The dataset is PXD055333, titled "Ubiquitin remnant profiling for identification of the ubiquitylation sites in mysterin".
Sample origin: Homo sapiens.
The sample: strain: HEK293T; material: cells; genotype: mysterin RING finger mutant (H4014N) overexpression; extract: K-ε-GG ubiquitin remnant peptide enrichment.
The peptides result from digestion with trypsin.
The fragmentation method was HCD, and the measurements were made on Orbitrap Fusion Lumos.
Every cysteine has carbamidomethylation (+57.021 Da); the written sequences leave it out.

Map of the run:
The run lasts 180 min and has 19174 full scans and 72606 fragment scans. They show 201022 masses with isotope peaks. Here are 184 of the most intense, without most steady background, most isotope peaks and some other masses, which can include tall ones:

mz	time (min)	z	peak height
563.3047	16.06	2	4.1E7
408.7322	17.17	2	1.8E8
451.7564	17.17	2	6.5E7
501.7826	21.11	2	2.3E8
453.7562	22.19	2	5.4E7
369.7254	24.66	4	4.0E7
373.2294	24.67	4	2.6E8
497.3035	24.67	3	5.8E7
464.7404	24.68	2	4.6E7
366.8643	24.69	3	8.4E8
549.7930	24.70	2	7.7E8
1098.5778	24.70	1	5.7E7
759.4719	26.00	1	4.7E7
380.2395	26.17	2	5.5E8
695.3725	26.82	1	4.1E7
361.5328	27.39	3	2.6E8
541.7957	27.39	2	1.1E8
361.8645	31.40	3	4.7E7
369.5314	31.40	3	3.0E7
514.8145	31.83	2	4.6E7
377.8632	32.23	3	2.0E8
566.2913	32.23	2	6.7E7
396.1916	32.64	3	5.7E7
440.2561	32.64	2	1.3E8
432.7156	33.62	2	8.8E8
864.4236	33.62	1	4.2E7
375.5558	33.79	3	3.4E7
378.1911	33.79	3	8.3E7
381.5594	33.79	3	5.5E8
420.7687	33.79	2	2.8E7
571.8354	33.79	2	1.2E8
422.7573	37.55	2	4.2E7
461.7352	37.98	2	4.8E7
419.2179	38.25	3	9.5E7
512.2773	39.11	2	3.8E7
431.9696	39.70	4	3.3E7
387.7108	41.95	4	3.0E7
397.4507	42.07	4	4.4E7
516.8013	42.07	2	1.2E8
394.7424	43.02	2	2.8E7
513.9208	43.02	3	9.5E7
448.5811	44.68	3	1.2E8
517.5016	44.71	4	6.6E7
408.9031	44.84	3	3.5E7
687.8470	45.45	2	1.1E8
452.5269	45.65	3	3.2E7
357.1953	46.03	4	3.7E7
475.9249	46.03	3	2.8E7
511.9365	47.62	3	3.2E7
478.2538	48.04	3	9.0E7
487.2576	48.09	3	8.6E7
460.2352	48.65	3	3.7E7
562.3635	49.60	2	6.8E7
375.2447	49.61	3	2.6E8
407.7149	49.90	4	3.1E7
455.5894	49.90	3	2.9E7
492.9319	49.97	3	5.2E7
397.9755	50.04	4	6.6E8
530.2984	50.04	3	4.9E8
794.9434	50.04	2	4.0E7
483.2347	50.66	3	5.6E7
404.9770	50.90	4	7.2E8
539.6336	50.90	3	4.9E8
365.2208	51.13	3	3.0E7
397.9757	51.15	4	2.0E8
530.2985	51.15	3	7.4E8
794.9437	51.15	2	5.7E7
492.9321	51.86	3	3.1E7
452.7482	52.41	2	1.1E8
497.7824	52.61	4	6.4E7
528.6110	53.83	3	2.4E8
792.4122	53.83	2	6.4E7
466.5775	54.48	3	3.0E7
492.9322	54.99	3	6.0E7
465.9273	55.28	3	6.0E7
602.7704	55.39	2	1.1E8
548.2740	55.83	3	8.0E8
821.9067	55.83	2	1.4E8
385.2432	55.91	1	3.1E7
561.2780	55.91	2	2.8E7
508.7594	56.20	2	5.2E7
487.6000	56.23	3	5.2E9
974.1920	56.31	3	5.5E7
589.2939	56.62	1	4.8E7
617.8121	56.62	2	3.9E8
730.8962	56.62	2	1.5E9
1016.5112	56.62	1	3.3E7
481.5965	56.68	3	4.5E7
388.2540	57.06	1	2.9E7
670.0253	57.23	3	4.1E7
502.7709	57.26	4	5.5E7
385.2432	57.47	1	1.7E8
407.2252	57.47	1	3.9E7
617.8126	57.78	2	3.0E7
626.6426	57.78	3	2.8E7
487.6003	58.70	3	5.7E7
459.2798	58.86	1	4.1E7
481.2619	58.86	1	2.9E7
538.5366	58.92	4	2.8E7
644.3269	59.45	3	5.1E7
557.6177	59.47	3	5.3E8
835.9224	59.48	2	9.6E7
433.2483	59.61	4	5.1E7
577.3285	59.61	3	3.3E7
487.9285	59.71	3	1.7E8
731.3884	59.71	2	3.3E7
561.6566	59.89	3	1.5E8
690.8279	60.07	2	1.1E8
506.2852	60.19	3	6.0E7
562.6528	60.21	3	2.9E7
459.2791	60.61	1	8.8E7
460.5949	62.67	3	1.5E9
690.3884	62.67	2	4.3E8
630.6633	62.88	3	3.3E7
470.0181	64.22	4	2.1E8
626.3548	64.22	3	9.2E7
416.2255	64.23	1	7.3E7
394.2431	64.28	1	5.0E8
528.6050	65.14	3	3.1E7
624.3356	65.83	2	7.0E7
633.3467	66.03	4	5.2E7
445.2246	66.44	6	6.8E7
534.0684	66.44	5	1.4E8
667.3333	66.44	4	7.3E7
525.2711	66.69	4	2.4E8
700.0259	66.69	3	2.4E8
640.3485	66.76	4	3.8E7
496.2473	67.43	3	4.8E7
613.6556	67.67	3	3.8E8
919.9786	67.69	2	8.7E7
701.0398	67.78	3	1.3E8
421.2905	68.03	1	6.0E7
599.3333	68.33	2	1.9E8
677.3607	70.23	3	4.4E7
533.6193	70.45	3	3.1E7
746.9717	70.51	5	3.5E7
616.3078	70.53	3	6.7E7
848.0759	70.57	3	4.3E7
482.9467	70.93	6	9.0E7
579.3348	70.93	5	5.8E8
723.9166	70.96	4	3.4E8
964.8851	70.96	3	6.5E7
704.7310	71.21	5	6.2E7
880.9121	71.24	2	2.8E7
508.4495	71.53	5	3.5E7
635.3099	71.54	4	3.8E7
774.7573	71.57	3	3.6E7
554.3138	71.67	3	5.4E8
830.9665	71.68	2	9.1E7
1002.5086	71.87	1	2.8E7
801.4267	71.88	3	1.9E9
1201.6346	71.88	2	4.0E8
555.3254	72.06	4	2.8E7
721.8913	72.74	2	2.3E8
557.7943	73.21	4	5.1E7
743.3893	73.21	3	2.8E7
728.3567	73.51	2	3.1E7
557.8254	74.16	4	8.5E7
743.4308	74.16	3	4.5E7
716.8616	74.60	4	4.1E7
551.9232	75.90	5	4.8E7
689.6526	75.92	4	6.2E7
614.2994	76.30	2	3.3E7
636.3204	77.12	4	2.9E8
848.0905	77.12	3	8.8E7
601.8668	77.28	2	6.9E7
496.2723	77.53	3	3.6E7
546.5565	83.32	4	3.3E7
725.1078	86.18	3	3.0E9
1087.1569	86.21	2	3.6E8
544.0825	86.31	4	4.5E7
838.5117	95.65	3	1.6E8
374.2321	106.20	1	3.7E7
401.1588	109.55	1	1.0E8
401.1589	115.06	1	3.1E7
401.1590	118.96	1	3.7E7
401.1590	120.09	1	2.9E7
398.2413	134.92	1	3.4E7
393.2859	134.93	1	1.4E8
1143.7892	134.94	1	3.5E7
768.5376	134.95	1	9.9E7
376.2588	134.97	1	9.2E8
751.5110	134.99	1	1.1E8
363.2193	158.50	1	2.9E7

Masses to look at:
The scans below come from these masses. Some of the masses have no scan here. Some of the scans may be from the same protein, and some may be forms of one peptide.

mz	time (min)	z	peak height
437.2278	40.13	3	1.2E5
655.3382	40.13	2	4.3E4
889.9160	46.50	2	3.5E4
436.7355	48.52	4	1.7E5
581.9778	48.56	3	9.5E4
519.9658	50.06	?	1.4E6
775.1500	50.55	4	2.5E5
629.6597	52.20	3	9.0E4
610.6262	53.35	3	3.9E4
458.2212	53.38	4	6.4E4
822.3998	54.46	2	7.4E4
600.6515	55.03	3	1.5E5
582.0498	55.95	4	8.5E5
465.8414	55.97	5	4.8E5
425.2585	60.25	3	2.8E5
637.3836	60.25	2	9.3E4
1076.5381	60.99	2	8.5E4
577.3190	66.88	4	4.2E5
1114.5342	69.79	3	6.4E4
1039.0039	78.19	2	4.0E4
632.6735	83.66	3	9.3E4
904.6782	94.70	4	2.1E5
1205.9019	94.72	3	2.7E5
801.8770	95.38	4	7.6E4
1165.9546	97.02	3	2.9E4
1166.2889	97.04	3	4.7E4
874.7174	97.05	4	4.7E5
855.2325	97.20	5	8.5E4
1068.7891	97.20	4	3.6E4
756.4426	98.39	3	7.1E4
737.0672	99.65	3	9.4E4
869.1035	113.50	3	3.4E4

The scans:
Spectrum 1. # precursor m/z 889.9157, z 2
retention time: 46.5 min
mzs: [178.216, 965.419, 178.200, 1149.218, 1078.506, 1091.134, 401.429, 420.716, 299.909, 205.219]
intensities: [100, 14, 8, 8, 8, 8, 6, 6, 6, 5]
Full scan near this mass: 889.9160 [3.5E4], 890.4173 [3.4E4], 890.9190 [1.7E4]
Fragment annotation: {"y8": 965.419, "y9": 1078.506}
Peptide candidates:
1. AGSDGAK(gg)IGNCPFSQR, probability 60%
2. none of these, probability 40%

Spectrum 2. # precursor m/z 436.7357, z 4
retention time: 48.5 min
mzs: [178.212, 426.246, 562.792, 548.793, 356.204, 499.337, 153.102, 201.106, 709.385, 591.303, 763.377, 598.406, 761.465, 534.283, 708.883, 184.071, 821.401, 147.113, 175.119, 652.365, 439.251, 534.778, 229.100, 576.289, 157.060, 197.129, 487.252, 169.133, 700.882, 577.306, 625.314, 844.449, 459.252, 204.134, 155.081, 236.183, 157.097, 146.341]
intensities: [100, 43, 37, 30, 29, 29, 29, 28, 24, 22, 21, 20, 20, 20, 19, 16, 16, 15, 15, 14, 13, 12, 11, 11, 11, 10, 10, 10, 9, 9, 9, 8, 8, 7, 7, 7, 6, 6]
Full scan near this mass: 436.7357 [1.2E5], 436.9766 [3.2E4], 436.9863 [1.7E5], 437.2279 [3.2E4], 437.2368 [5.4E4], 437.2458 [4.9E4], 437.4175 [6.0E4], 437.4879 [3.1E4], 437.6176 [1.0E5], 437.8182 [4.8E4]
Fragment annotation: {"y1": 147.113, "a2": 169.133, "b2": 197.129, "y4": 499.337, "y5": 598.406, "y11^2": 708.883, "y11^2 M+1": 709.385, "y6": 761.465}
Peptide candidates:
1. VPMPSNK(gg)DYVVRPK, probability 90%

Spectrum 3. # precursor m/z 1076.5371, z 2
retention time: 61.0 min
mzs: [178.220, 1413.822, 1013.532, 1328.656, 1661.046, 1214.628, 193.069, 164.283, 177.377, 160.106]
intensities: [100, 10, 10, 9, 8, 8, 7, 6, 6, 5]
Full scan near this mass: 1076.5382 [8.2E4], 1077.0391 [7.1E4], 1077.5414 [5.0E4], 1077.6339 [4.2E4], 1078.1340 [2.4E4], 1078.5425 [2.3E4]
Fragment annotation: {"y9": 1013.532, "y12": 1328.656}
Peptide candidates:
1. FSAYIK(gg)NSNPALNDNLEK, probability 60%
2. none of these, probability 40%

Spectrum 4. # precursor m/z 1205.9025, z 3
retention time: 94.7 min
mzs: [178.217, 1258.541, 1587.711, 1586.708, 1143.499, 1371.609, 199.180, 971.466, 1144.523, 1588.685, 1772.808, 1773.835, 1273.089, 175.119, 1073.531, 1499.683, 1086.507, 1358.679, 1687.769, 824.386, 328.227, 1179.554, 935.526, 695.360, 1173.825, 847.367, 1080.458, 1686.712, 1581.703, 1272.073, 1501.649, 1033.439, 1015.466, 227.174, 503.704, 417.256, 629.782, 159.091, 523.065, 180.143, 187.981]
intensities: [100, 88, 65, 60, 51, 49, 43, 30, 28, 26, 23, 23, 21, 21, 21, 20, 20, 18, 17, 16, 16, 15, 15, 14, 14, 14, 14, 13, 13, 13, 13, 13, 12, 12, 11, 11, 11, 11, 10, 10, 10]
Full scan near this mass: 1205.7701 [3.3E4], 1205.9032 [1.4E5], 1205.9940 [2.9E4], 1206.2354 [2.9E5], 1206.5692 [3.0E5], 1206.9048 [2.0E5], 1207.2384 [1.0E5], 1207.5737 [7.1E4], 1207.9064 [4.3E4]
Fragment annotation: {"immonium W": 159.091, "y1": 175.119, "a2": 199.180, "b2": 227.174, "b3": 328.227, "y2": 417.256, "y9^2": 629.782, "y4": 695.360, "y5": 824.386, "y6": 971.466, "y16^2": 1015.466, "b9": 1073.531, "y7": 1086.507, "y8": 1143.499, "y9": 1258.541, "y20^2": 1272.073, "b11": 1358.679, "y10": 1371.609, "y11": 1499.683, "y12": 1586.708, "y12 M+1": 1587.711, "y14": 1772.808}
Peptide candidates:
1. LITETNCQLWVVEEQSVSQIDGDFEDYK(gg)R, probability 99%

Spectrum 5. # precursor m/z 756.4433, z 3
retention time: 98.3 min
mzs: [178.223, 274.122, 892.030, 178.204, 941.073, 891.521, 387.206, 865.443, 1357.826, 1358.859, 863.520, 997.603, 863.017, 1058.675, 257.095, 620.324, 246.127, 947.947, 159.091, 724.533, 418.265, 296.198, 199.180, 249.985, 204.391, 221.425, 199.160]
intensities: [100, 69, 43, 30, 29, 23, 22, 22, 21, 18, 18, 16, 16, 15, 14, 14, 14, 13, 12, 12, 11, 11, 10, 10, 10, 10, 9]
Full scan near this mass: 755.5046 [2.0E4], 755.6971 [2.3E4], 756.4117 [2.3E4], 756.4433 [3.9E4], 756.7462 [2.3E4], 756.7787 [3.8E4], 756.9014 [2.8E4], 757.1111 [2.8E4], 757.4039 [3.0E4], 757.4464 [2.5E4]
Fragment annotation: {"a2": 246.127, "b2": 274.122, "b3": 387.206, "y4": 418.265, "y16^2": 863.017, "y16^2 M+1": 863.520, "y17^2": 891.521, "y17^2 M+1": 892.030, "y18^2": 941.073, "y19^2": 997.603, "y10": 1058.675, "y12": 1357.826}
Peptide candidates:
1. ICIVGPNGVGK(gg)STLLLLLTGK, probability 85%
2. none of these, probability 15%

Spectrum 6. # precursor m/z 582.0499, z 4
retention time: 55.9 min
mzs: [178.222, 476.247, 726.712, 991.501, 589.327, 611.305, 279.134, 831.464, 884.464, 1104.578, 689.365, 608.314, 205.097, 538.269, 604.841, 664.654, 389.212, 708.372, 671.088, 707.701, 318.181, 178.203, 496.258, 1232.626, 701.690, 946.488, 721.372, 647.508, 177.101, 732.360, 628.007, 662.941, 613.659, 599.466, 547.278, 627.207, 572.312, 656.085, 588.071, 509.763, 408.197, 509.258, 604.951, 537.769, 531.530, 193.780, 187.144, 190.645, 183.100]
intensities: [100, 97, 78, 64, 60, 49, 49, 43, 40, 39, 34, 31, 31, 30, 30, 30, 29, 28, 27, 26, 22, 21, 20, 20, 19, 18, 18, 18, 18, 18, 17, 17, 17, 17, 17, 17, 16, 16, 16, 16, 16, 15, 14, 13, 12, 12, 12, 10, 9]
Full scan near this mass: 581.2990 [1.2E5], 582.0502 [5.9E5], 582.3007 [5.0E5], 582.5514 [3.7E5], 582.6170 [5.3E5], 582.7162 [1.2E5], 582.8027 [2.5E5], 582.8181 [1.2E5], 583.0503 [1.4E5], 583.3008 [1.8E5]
Fragment annotation: {"a2": 177.101, "b2": 205.097, "b3": 318.181, "y4": 389.212, "y5": 476.247, "y8^2": 496.258, "b10-18^2": 538.269, "b10^2": 547.278, "y6-17": 572.312, "y6": 589.327, "y10-17^2": 608.314, "b11^2": 611.305, "y18^3": 707.701, "y19^3": 726.712, "y7": 831.464, "y8": 991.501, "y9": 1104.578, "y10": 1232.626}
Peptide candidates:
1. FGLESHAHTIQICK(gg)LSGGQK, probability 99%

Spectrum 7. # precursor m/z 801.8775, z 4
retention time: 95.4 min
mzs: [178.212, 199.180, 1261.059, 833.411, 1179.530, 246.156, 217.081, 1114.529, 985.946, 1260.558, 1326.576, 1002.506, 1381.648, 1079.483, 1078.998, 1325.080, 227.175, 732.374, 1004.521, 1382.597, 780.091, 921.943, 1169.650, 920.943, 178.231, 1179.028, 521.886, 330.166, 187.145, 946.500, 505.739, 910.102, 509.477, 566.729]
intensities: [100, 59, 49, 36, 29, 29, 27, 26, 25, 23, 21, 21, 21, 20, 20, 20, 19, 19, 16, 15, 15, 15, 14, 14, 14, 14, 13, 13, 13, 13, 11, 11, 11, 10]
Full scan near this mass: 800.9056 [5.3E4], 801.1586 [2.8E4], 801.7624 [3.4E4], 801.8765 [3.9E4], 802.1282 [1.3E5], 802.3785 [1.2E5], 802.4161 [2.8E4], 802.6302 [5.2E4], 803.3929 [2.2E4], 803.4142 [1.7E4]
Fragment annotation: {"a2": 199.180, "internal SE": 217.081, "b2": 227.175, "y2": 246.156, "internal LSE": 330.166, "y5": 732.374, "y6": 833.411, "y7": 946.500, "y15^2": 985.946, "y16^2": 1078.998, "y17^2": 1114.529, "y18^2": 1179.028, "y18^2 M+1": 1179.530, "y19^2": 1260.558, "y19^2 M+1": 1261.059, "y20^2": 1325.080, "y21^2": 1381.648}
Peptide candidates:
1. LLSELEYEAWMEEFKNDMLTEK(gg)DAR, probability 99%

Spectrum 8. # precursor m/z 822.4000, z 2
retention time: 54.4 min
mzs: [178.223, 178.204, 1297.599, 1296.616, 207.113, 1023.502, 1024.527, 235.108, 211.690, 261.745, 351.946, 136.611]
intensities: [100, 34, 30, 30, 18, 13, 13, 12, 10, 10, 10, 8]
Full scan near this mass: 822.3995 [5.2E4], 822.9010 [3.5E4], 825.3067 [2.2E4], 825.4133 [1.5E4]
Fragment annotation: {"a2": 207.113, "b2": 235.108, "y8": 1023.502, "y11": 1296.616}
Peptide candidates:
1. AYLGDTSEAK(gg)EFAK, probability 50%
2. AYLGDTSEAKEFAK(gg), probability 5%
3. none of these, probability 45%
Localization is not certain.

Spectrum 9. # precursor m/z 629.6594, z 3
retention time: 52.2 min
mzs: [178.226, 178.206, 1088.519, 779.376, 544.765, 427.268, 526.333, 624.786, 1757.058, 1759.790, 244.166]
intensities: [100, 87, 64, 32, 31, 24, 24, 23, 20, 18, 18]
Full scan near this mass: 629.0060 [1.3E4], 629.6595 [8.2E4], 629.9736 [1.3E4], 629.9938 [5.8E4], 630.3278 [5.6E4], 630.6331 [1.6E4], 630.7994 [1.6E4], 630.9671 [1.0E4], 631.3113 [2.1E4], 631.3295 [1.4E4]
Fragment annotation: {"b3": 427.268, "b4": 526.333, "y9^2": 544.765, "y10^2": 624.786, "y9": 1088.519}
Peptide candidates:
1. K(gg)AIVICPTDEDLKDR, probability 90%

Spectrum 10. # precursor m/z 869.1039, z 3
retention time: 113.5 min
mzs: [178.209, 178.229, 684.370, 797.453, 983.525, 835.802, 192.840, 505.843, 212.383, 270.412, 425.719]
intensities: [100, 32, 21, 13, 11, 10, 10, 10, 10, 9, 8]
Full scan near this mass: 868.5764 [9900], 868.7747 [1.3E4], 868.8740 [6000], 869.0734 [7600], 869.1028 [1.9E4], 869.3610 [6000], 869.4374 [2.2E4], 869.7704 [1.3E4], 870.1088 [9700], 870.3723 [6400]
Fragment annotation: {"y6": 684.370, "y7": 797.453, "y8": 983.525}
Peptide candidates:
1. ETFIDSGVMSAIK(gg)EWLSPLPDR, probability 60%
2. none of these, probability 40%

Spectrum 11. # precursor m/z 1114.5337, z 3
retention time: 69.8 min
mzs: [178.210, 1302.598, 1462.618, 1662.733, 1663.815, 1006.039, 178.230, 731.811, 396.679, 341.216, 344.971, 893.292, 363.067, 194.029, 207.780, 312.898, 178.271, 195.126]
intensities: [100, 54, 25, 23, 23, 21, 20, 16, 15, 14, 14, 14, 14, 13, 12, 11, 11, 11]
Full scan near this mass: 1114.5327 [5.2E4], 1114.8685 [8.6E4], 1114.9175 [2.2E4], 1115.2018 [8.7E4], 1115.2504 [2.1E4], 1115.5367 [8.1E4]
Fragment annotation: {"y12^2": 731.811, "y11": 1302.598, "y12": 1462.618, "y14": 1662.733}
Peptide candidates:
1. QNQLK(gg)DQQQQQVVSLCPDDTECLTVPR, probability 60%
2. none of these, probability 40%

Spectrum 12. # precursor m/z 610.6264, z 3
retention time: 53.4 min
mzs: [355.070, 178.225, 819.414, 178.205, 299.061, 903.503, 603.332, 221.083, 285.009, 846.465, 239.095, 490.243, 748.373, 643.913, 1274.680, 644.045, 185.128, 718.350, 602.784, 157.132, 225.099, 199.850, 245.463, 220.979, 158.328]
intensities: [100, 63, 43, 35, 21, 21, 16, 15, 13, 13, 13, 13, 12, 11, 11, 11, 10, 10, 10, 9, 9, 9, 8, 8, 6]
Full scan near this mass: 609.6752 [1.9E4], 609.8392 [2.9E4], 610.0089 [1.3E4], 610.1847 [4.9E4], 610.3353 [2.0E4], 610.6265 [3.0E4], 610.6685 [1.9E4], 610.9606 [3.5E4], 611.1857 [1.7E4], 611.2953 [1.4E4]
Fragment annotation: {"b2": 225.099, "y4": 490.243, "y5": 603.332, "y6": 718.350, "y7": 819.414}
Peptide candidates:
1. SHCLK(gg)N(deam)GVTDLSMPR, probability 85%
2. none of these, probability 15%

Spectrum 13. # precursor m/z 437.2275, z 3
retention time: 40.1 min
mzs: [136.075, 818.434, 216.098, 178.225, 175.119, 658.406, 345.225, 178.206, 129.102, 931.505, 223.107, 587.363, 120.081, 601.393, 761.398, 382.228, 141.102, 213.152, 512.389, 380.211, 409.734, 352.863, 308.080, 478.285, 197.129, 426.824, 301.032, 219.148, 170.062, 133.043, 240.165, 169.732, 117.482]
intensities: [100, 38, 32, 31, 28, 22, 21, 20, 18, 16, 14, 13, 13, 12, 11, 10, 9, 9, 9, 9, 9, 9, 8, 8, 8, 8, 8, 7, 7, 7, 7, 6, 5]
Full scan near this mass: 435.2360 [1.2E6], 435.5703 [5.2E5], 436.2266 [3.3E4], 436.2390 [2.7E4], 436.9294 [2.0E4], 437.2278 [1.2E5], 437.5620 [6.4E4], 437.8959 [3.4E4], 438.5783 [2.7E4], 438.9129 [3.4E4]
Fragment annotation: {"immonium C(cam)": 133.043, "immonium Y": 136.075, "y1": 175.119, "internal SQ": 216.098, "a2": 223.107, "y3": 345.225, "y4": 587.363, "y5": 658.406, "y6": 818.434, "y7": 931.505}
Peptide candidates:
1. YSQICAK(gg)AVR, probability 99%

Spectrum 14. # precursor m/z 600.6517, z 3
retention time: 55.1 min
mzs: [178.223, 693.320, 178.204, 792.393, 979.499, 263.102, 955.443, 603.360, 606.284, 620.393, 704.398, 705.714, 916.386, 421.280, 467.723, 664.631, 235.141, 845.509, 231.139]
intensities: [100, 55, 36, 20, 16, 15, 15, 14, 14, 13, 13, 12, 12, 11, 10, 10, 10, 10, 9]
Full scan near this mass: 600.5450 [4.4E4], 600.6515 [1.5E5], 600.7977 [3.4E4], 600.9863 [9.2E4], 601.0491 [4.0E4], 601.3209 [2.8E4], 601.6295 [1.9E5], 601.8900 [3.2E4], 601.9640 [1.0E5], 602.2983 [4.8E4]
Fragment annotation: {"b5": 603.360, "y6": 606.284, "y7": 693.320, "y8": 792.393, "b6": 845.509, "y9": 955.443}
Peptide candidates:
1. RISVFK(gg)YVSGSSAER, probability 90%

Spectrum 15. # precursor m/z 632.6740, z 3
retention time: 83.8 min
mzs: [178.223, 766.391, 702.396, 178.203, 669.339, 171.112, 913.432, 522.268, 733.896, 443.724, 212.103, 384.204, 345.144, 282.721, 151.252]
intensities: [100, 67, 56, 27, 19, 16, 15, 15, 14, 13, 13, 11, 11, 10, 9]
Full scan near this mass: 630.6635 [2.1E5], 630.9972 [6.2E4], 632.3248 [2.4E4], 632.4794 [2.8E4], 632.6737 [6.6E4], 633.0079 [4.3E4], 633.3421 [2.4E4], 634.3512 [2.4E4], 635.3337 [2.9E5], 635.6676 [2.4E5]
Fragment annotation: {"b2": 171.112, "internal DQT": 345.144, "y4": 522.268, "y5": 669.339, "y6-64": 702.396, "y6": 766.391}
Peptide candidates:
1. VALK(gg)LDQTFPFSLM(ox)R, probability 90%

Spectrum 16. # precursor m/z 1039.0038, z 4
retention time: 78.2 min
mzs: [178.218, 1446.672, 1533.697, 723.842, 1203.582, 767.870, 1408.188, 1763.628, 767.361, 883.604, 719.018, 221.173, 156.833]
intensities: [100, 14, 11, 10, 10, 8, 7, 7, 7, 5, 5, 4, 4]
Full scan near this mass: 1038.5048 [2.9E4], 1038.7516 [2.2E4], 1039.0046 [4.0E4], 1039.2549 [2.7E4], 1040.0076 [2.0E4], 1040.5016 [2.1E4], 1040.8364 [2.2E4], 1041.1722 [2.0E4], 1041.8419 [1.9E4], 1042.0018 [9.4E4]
Fragment annotation: {"y13^2": 723.842, "y14^2": 767.361, "b22^2": 1203.582, "y13": 1446.672, "y14": 1533.697}
Peptide candidates:
1. VHSSYFEGK(gg)QVSVTNDGSQLGALVSPECGDLSEPTTLK at M+2, probability 60%
2. none of these, probability 40%

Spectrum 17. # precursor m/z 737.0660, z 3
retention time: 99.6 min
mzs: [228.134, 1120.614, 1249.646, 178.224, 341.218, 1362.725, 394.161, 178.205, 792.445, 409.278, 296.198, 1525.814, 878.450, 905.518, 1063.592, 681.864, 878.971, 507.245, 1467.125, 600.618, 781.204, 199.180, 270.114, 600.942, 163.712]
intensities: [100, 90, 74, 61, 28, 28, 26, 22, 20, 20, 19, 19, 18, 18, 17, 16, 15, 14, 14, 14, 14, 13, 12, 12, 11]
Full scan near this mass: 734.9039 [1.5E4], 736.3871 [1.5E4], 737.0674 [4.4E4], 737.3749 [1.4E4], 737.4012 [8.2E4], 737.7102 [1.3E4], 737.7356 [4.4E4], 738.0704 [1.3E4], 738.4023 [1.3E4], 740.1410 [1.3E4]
Fragment annotation: {"b2": 228.134, "b3": 341.218, "internal TEY": 394.161, "internal LTEY": 507.245, "y11^2": 681.864, "y5": 792.445, "y14^2": 878.450, "b15-18^2": 878.971, "y6": 905.518, "y8": 1063.592, "y9": 1120.614, "y10": 1249.646, "y11": 1362.725, "y12": 1525.814}
Peptide candidates:
1. LNLLTEYIEGGTLK(gg)DFLR, probability 99%

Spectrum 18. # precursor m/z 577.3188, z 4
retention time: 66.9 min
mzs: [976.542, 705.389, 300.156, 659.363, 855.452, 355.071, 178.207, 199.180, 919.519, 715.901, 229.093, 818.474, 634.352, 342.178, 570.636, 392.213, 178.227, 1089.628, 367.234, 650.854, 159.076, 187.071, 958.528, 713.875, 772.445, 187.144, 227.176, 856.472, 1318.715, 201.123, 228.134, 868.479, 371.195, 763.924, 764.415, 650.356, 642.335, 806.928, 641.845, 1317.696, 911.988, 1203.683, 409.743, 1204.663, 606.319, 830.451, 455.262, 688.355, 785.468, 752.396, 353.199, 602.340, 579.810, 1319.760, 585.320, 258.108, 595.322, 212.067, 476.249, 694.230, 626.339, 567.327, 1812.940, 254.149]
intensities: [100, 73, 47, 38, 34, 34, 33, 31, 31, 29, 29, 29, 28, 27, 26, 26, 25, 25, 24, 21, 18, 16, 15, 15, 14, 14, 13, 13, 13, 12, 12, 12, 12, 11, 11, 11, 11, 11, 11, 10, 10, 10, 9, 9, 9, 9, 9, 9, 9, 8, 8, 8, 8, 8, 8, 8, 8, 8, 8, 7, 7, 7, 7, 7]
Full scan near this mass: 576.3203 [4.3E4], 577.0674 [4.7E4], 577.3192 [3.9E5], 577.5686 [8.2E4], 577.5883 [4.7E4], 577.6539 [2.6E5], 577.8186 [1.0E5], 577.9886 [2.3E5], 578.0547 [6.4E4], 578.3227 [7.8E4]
Fragment annotation: {"a2": 199.180, "b2": 227.176, "y12^3": 476.249, "y15^3": 570.636, "y10^2": 606.319, "y6": 626.339, "y12^2": 713.875, "b7-17": 764.415, "y14^2": 806.928, "y15^2": 855.452, "y7": 868.479, "y16^2": 911.988}
Peptide candidates:
1. ILQELPSVSQETLK(gg)HSGIGR, probability 90%

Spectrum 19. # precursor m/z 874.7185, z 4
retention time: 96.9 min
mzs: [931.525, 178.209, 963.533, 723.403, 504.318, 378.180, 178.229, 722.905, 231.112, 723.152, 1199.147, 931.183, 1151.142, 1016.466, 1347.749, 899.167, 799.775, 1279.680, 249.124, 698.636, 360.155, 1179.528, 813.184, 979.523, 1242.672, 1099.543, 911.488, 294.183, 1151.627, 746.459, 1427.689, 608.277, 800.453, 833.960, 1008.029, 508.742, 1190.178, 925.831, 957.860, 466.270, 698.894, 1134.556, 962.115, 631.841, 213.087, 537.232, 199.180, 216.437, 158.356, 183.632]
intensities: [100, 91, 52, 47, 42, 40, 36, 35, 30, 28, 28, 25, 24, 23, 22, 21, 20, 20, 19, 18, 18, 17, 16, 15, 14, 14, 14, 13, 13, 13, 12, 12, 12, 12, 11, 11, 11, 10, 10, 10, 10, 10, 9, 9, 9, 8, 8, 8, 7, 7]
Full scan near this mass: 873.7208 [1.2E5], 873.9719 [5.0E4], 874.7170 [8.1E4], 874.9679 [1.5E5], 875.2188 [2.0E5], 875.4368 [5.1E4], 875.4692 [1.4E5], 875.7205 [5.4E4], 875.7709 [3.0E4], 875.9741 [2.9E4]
Fragment annotation: {"internal PD": 213.087, "b2-18": 231.112, "b2": 249.124, "y2": 294.183, "internal FPD": 360.155, "b3-18": 378.180, "y7^2": 466.270, "y4": 504.318, "b5": 608.277, "y10-17^2": 631.841, "y5": 746.459, "y21^3": 799.775, "y25^3": 931.183, "y7": 931.525, "y26^3": 963.533, "b10": 1099.543, "y21^2": 1199.147, "y22^2": 1242.672, "y10": 1279.680, "y24^2": 1347.749}
Peptide candidates:
1. FTFPDPPPLSPPVLGLHGVTFGYQGQK(gg)PLFK, probability 90%

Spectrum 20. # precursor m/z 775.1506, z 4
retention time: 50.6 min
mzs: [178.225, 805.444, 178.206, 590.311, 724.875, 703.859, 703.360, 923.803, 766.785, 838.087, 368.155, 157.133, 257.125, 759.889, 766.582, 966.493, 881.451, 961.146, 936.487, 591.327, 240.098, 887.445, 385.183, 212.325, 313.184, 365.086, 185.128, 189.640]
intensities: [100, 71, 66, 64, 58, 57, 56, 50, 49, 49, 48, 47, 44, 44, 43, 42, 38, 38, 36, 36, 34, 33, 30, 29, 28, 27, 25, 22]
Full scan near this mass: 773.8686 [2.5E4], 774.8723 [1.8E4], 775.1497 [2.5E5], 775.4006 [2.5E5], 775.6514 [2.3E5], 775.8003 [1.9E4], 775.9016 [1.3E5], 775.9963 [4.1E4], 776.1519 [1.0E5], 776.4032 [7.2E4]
Fragment annotation: {"a2": 157.133, "b2": 185.128, "b3": 313.184, "internal QQQ": 385.183, "y6": 590.311, "y14^2": 703.360, "y14^2 M+1": 703.859, "y15^2": 759.889, "y8": 805.444, "b14-18^2": 881.451, "y17-17^2": 936.487}
Peptide candidates:
1. ALQQQQQQQQQK(gg)LSGWGNVSKPSGTTK, probability 60%
2. none of these, probability 40%

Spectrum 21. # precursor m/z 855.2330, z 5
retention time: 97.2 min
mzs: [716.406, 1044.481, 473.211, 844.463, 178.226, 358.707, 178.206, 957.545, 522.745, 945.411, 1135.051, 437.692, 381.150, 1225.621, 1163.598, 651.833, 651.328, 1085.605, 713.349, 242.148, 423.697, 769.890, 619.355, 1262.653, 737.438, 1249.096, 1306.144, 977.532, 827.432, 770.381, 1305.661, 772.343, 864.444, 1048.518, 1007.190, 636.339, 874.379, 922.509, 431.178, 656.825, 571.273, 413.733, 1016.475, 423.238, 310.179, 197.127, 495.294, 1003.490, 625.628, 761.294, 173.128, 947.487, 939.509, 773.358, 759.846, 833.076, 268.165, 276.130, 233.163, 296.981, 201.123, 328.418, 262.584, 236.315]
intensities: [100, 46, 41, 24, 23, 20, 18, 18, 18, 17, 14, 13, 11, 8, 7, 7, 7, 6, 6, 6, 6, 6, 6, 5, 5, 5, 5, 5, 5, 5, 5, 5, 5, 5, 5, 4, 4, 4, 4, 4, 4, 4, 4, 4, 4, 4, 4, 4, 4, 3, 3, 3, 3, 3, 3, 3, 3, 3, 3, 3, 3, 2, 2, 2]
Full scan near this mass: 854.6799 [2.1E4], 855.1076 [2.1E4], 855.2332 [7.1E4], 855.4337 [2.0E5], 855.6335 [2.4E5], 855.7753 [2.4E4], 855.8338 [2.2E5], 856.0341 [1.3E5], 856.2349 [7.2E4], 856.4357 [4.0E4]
Fragment annotation: {"internal LS-28": 173.128, "internal VP": 197.127, "internal LS": 201.123, "internal QL": 242.148, "internal AVP": 268.165, "y5^2": 310.179, "y6^2": 358.707, "b6^2": 381.150, "y7-18^2": 413.733, "y3": 423.238, "internal SLDD": 431.178, "b7^2": 437.692, "b8^2": 473.211, "internal PVANL": 495.294, "b9^2": 522.745, "b10^2": 571.273, "y5": 619.355, "b13^2": 713.349, "y6": 716.406, "b6": 761.294, "b14^2": 769.890, "y7-17": 827.432, "b21^3": 833.076, "y7": 844.463, "b7": 874.379, "b8": 945.411, "b16^2": 947.487, "y8": 957.545, "b9": 1044.481, "y9": 1085.605, "b19^2": 1135.051, "b21^2": 1249.096, "b22^2": 1305.661}
Peptide candidates:
1. NHDHQEIAVPVANLK(gg)LSCQPMLSLDDFQLQPPVTFR, probability 90%

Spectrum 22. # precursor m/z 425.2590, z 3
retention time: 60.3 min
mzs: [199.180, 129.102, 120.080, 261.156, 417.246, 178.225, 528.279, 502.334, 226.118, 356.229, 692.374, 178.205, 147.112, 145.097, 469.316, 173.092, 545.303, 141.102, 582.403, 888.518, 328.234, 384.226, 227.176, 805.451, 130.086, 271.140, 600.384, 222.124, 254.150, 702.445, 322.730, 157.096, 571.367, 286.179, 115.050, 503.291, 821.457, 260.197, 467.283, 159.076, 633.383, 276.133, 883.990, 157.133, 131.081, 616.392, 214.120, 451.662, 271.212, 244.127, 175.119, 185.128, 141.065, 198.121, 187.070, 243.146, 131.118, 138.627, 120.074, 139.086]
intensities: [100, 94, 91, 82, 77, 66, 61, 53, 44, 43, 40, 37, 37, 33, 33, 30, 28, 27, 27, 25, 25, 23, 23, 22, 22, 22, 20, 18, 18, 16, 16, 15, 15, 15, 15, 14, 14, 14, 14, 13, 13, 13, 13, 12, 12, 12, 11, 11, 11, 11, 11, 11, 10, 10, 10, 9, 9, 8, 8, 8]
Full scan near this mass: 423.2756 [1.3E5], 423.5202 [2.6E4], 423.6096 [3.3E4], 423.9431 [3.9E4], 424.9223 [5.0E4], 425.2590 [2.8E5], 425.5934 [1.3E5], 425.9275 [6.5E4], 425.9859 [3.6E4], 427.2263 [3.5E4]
Fragment annotation: {"immonium F": 120.080, "y1-18": 129.102, "y1-17": 130.086, "y2^2": 131.081, "y1": 147.112, "internal GV": 157.096, "a2": 199.180, "internal VN": 214.120, "b2": 227.176, "y2-18": 243.146, "y2-17": 244.127, "y2": 261.156, "internal GVN": 271.140, "internal FQ": 276.133, "b5-18^2": 356.229, "y4": 417.246, "b3": 469.316, "y5-17": 528.279, "y5": 545.303, "b4": 582.403, "y6": 692.374, "y7": 805.451}
Peptide candidates:
1. LLK(gg)LFQGVNK, probability 99%

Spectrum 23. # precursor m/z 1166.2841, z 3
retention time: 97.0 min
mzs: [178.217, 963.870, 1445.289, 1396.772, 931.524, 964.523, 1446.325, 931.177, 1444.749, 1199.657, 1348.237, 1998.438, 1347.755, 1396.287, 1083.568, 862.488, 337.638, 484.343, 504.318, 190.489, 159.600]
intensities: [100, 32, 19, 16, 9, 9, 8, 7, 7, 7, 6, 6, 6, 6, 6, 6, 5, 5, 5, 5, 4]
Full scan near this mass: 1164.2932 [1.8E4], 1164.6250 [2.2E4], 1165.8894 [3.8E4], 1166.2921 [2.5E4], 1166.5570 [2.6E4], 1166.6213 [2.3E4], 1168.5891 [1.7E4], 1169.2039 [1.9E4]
Fragment annotation: {"y4": 504.318, "y7": 931.524, "y21^2": 1199.657, "y24^2": 1348.237, "y25^2": 1396.772, "y26^2": 1445.289}
Peptide candidates:
1. FTFPDPPPLSPPVLGLHGVTFGYQ(deam)GQK(gg)PLFK, probability 45%
2. FTFPDPPPLSPPVLGLHGVTFGYQGQ(deam)K(gg)PLFK, probability 15%
3. none of these, probability 40%

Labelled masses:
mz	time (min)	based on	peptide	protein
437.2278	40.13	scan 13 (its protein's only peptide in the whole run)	YSQICAK(gg)AVR	ATP5F1E (rests on one peptide)
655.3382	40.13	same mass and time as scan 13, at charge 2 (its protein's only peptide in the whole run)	YSQICAK(gg)AVR	ATP5F1E (rests on one peptide)
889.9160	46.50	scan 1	AGSDGAK(gg)IGNCPFSQR (uncertain)	CLIC1, if the peptide is right
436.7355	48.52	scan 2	VPMPSNK(gg)DYVVRPK	IWS1
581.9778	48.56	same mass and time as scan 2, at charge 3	VPMPSNK(gg)DYVVRPK	IWS1
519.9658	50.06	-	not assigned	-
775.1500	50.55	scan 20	ALQQQQQQQQQK(gg)LSGWGNVSKPSGTTK (uncertain)	GIGYF2, if the peptide is right
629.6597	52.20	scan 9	K(gg)AIVICPTDEDLKDR	HNRNPUL1
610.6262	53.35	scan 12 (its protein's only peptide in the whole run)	SHCLK(gg)N(deam)GVTDLSMPR	OARD1 (rests on one peptide)
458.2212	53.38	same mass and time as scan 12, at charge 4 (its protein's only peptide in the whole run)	SHCLK(gg)N(deam)GVTDLSMPR	OARD1 (rests on one peptide)
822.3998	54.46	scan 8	AYLGDTSEAK(gg)EFAK (uncertain)	GIGYF2, if the peptide is right
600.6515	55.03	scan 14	RISVFK(gg)YVSGSSAER	RHBDD2
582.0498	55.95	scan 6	FGLESHAHTIQICK(gg)LSGGQK	ABCF1
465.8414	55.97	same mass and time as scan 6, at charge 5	FGLESHAHTIQICK(gg)LSGGQK	ABCF1
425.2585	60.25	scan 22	LLK(gg)LFQGVNK	GIGYF2
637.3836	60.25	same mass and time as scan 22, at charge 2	LLK(gg)LFQGVNK	GIGYF2
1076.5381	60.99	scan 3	FSAYIK(gg)NSNPALNDNLEK (uncertain)	CLIC1, if the peptide is right
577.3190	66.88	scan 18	ILQELPSVSQETLK(gg)HSGIGR	IWS1
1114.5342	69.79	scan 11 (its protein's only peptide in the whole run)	QNQLK(gg)DQQQQQVVSLCPDDTECLTVPR (uncertain)	SMURF2, if the peptide is right (rests on one peptide)
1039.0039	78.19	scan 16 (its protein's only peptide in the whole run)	VHSSYFEGK(gg)QVSVTNDGSQLGALVSPECGDLSEPTTLK at M+2 (uncertain)	IQSEC1, if the peptide is right (rests on one peptide)
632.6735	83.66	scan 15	VALK(gg)LDQTFPFSLM(ox)R	RHBDD2
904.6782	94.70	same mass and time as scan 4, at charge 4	LITETNCQLWVVEEQSVSQIDGDFEDYK(gg)R	ABCF1
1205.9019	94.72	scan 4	LITETNCQLWVVEEQSVSQIDGDFEDYK(gg)R	ABCF1
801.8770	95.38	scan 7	LLSELEYEAWMEEFKNDMLTEK(gg)DAR	OMA1
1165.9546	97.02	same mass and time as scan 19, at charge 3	FTFPDPPPLSPPVLGLHGVTFGYQGQK(gg)PLFK	ABCF1
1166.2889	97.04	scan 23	FTFPDPPPLSPPVLGLHGVTFGYQ(deam)GQK(gg)PLFK (only a guess)	ABCF1, if the peptide is right
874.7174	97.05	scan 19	FTFPDPPPLSPPVLGLHGVTFGYQGQK(gg)PLFK	ABCF1
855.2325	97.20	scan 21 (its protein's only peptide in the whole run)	NHDHQEIAVPVANLK(gg)LSCQPMLSLDDFQLQPPVTFR	NPM3 (rests on one peptide)
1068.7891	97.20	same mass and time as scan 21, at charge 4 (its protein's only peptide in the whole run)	NHDHQEIAVPVANLK(gg)LSCQPMLSLDDFQLQPPVTFR	NPM3 (rests on one peptide)
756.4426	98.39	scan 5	ICIVGPNGVGK(gg)STLLLLLTGK	ABCF1
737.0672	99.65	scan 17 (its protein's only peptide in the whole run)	LNLLTEYIEGGTLK(gg)DFLR	LIMK2 (rests on one peptide)
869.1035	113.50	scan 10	ETFIDSGVMSAIK(gg)EWLSPLPDR (uncertain)	IWS1, if the peptide is right

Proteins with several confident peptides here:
- Scans 2 and 18: 2 peptides of Protein IWS1 homolog (IWS1, Q96ST2). These scans cover residues 640-659 and 754-767 of its 819 residues. Scan 10 may belong here too.
- Scans 4, 5, 6 and 19: 4 peptides of ATP-binding cassette sub-family F member 1 (ABCF1, Q8NE71). These scans cover residues 612-642, 654-674, 729-748 and 801-829 of its 845 residues. Scan 23 may belong here too.
- Scans 14 and 15: 2 peptides of Rhomboid domain-containing protein 2 (RHBDD2, Q6NTF9). These scans cover residues 210-239 of its 364 residues.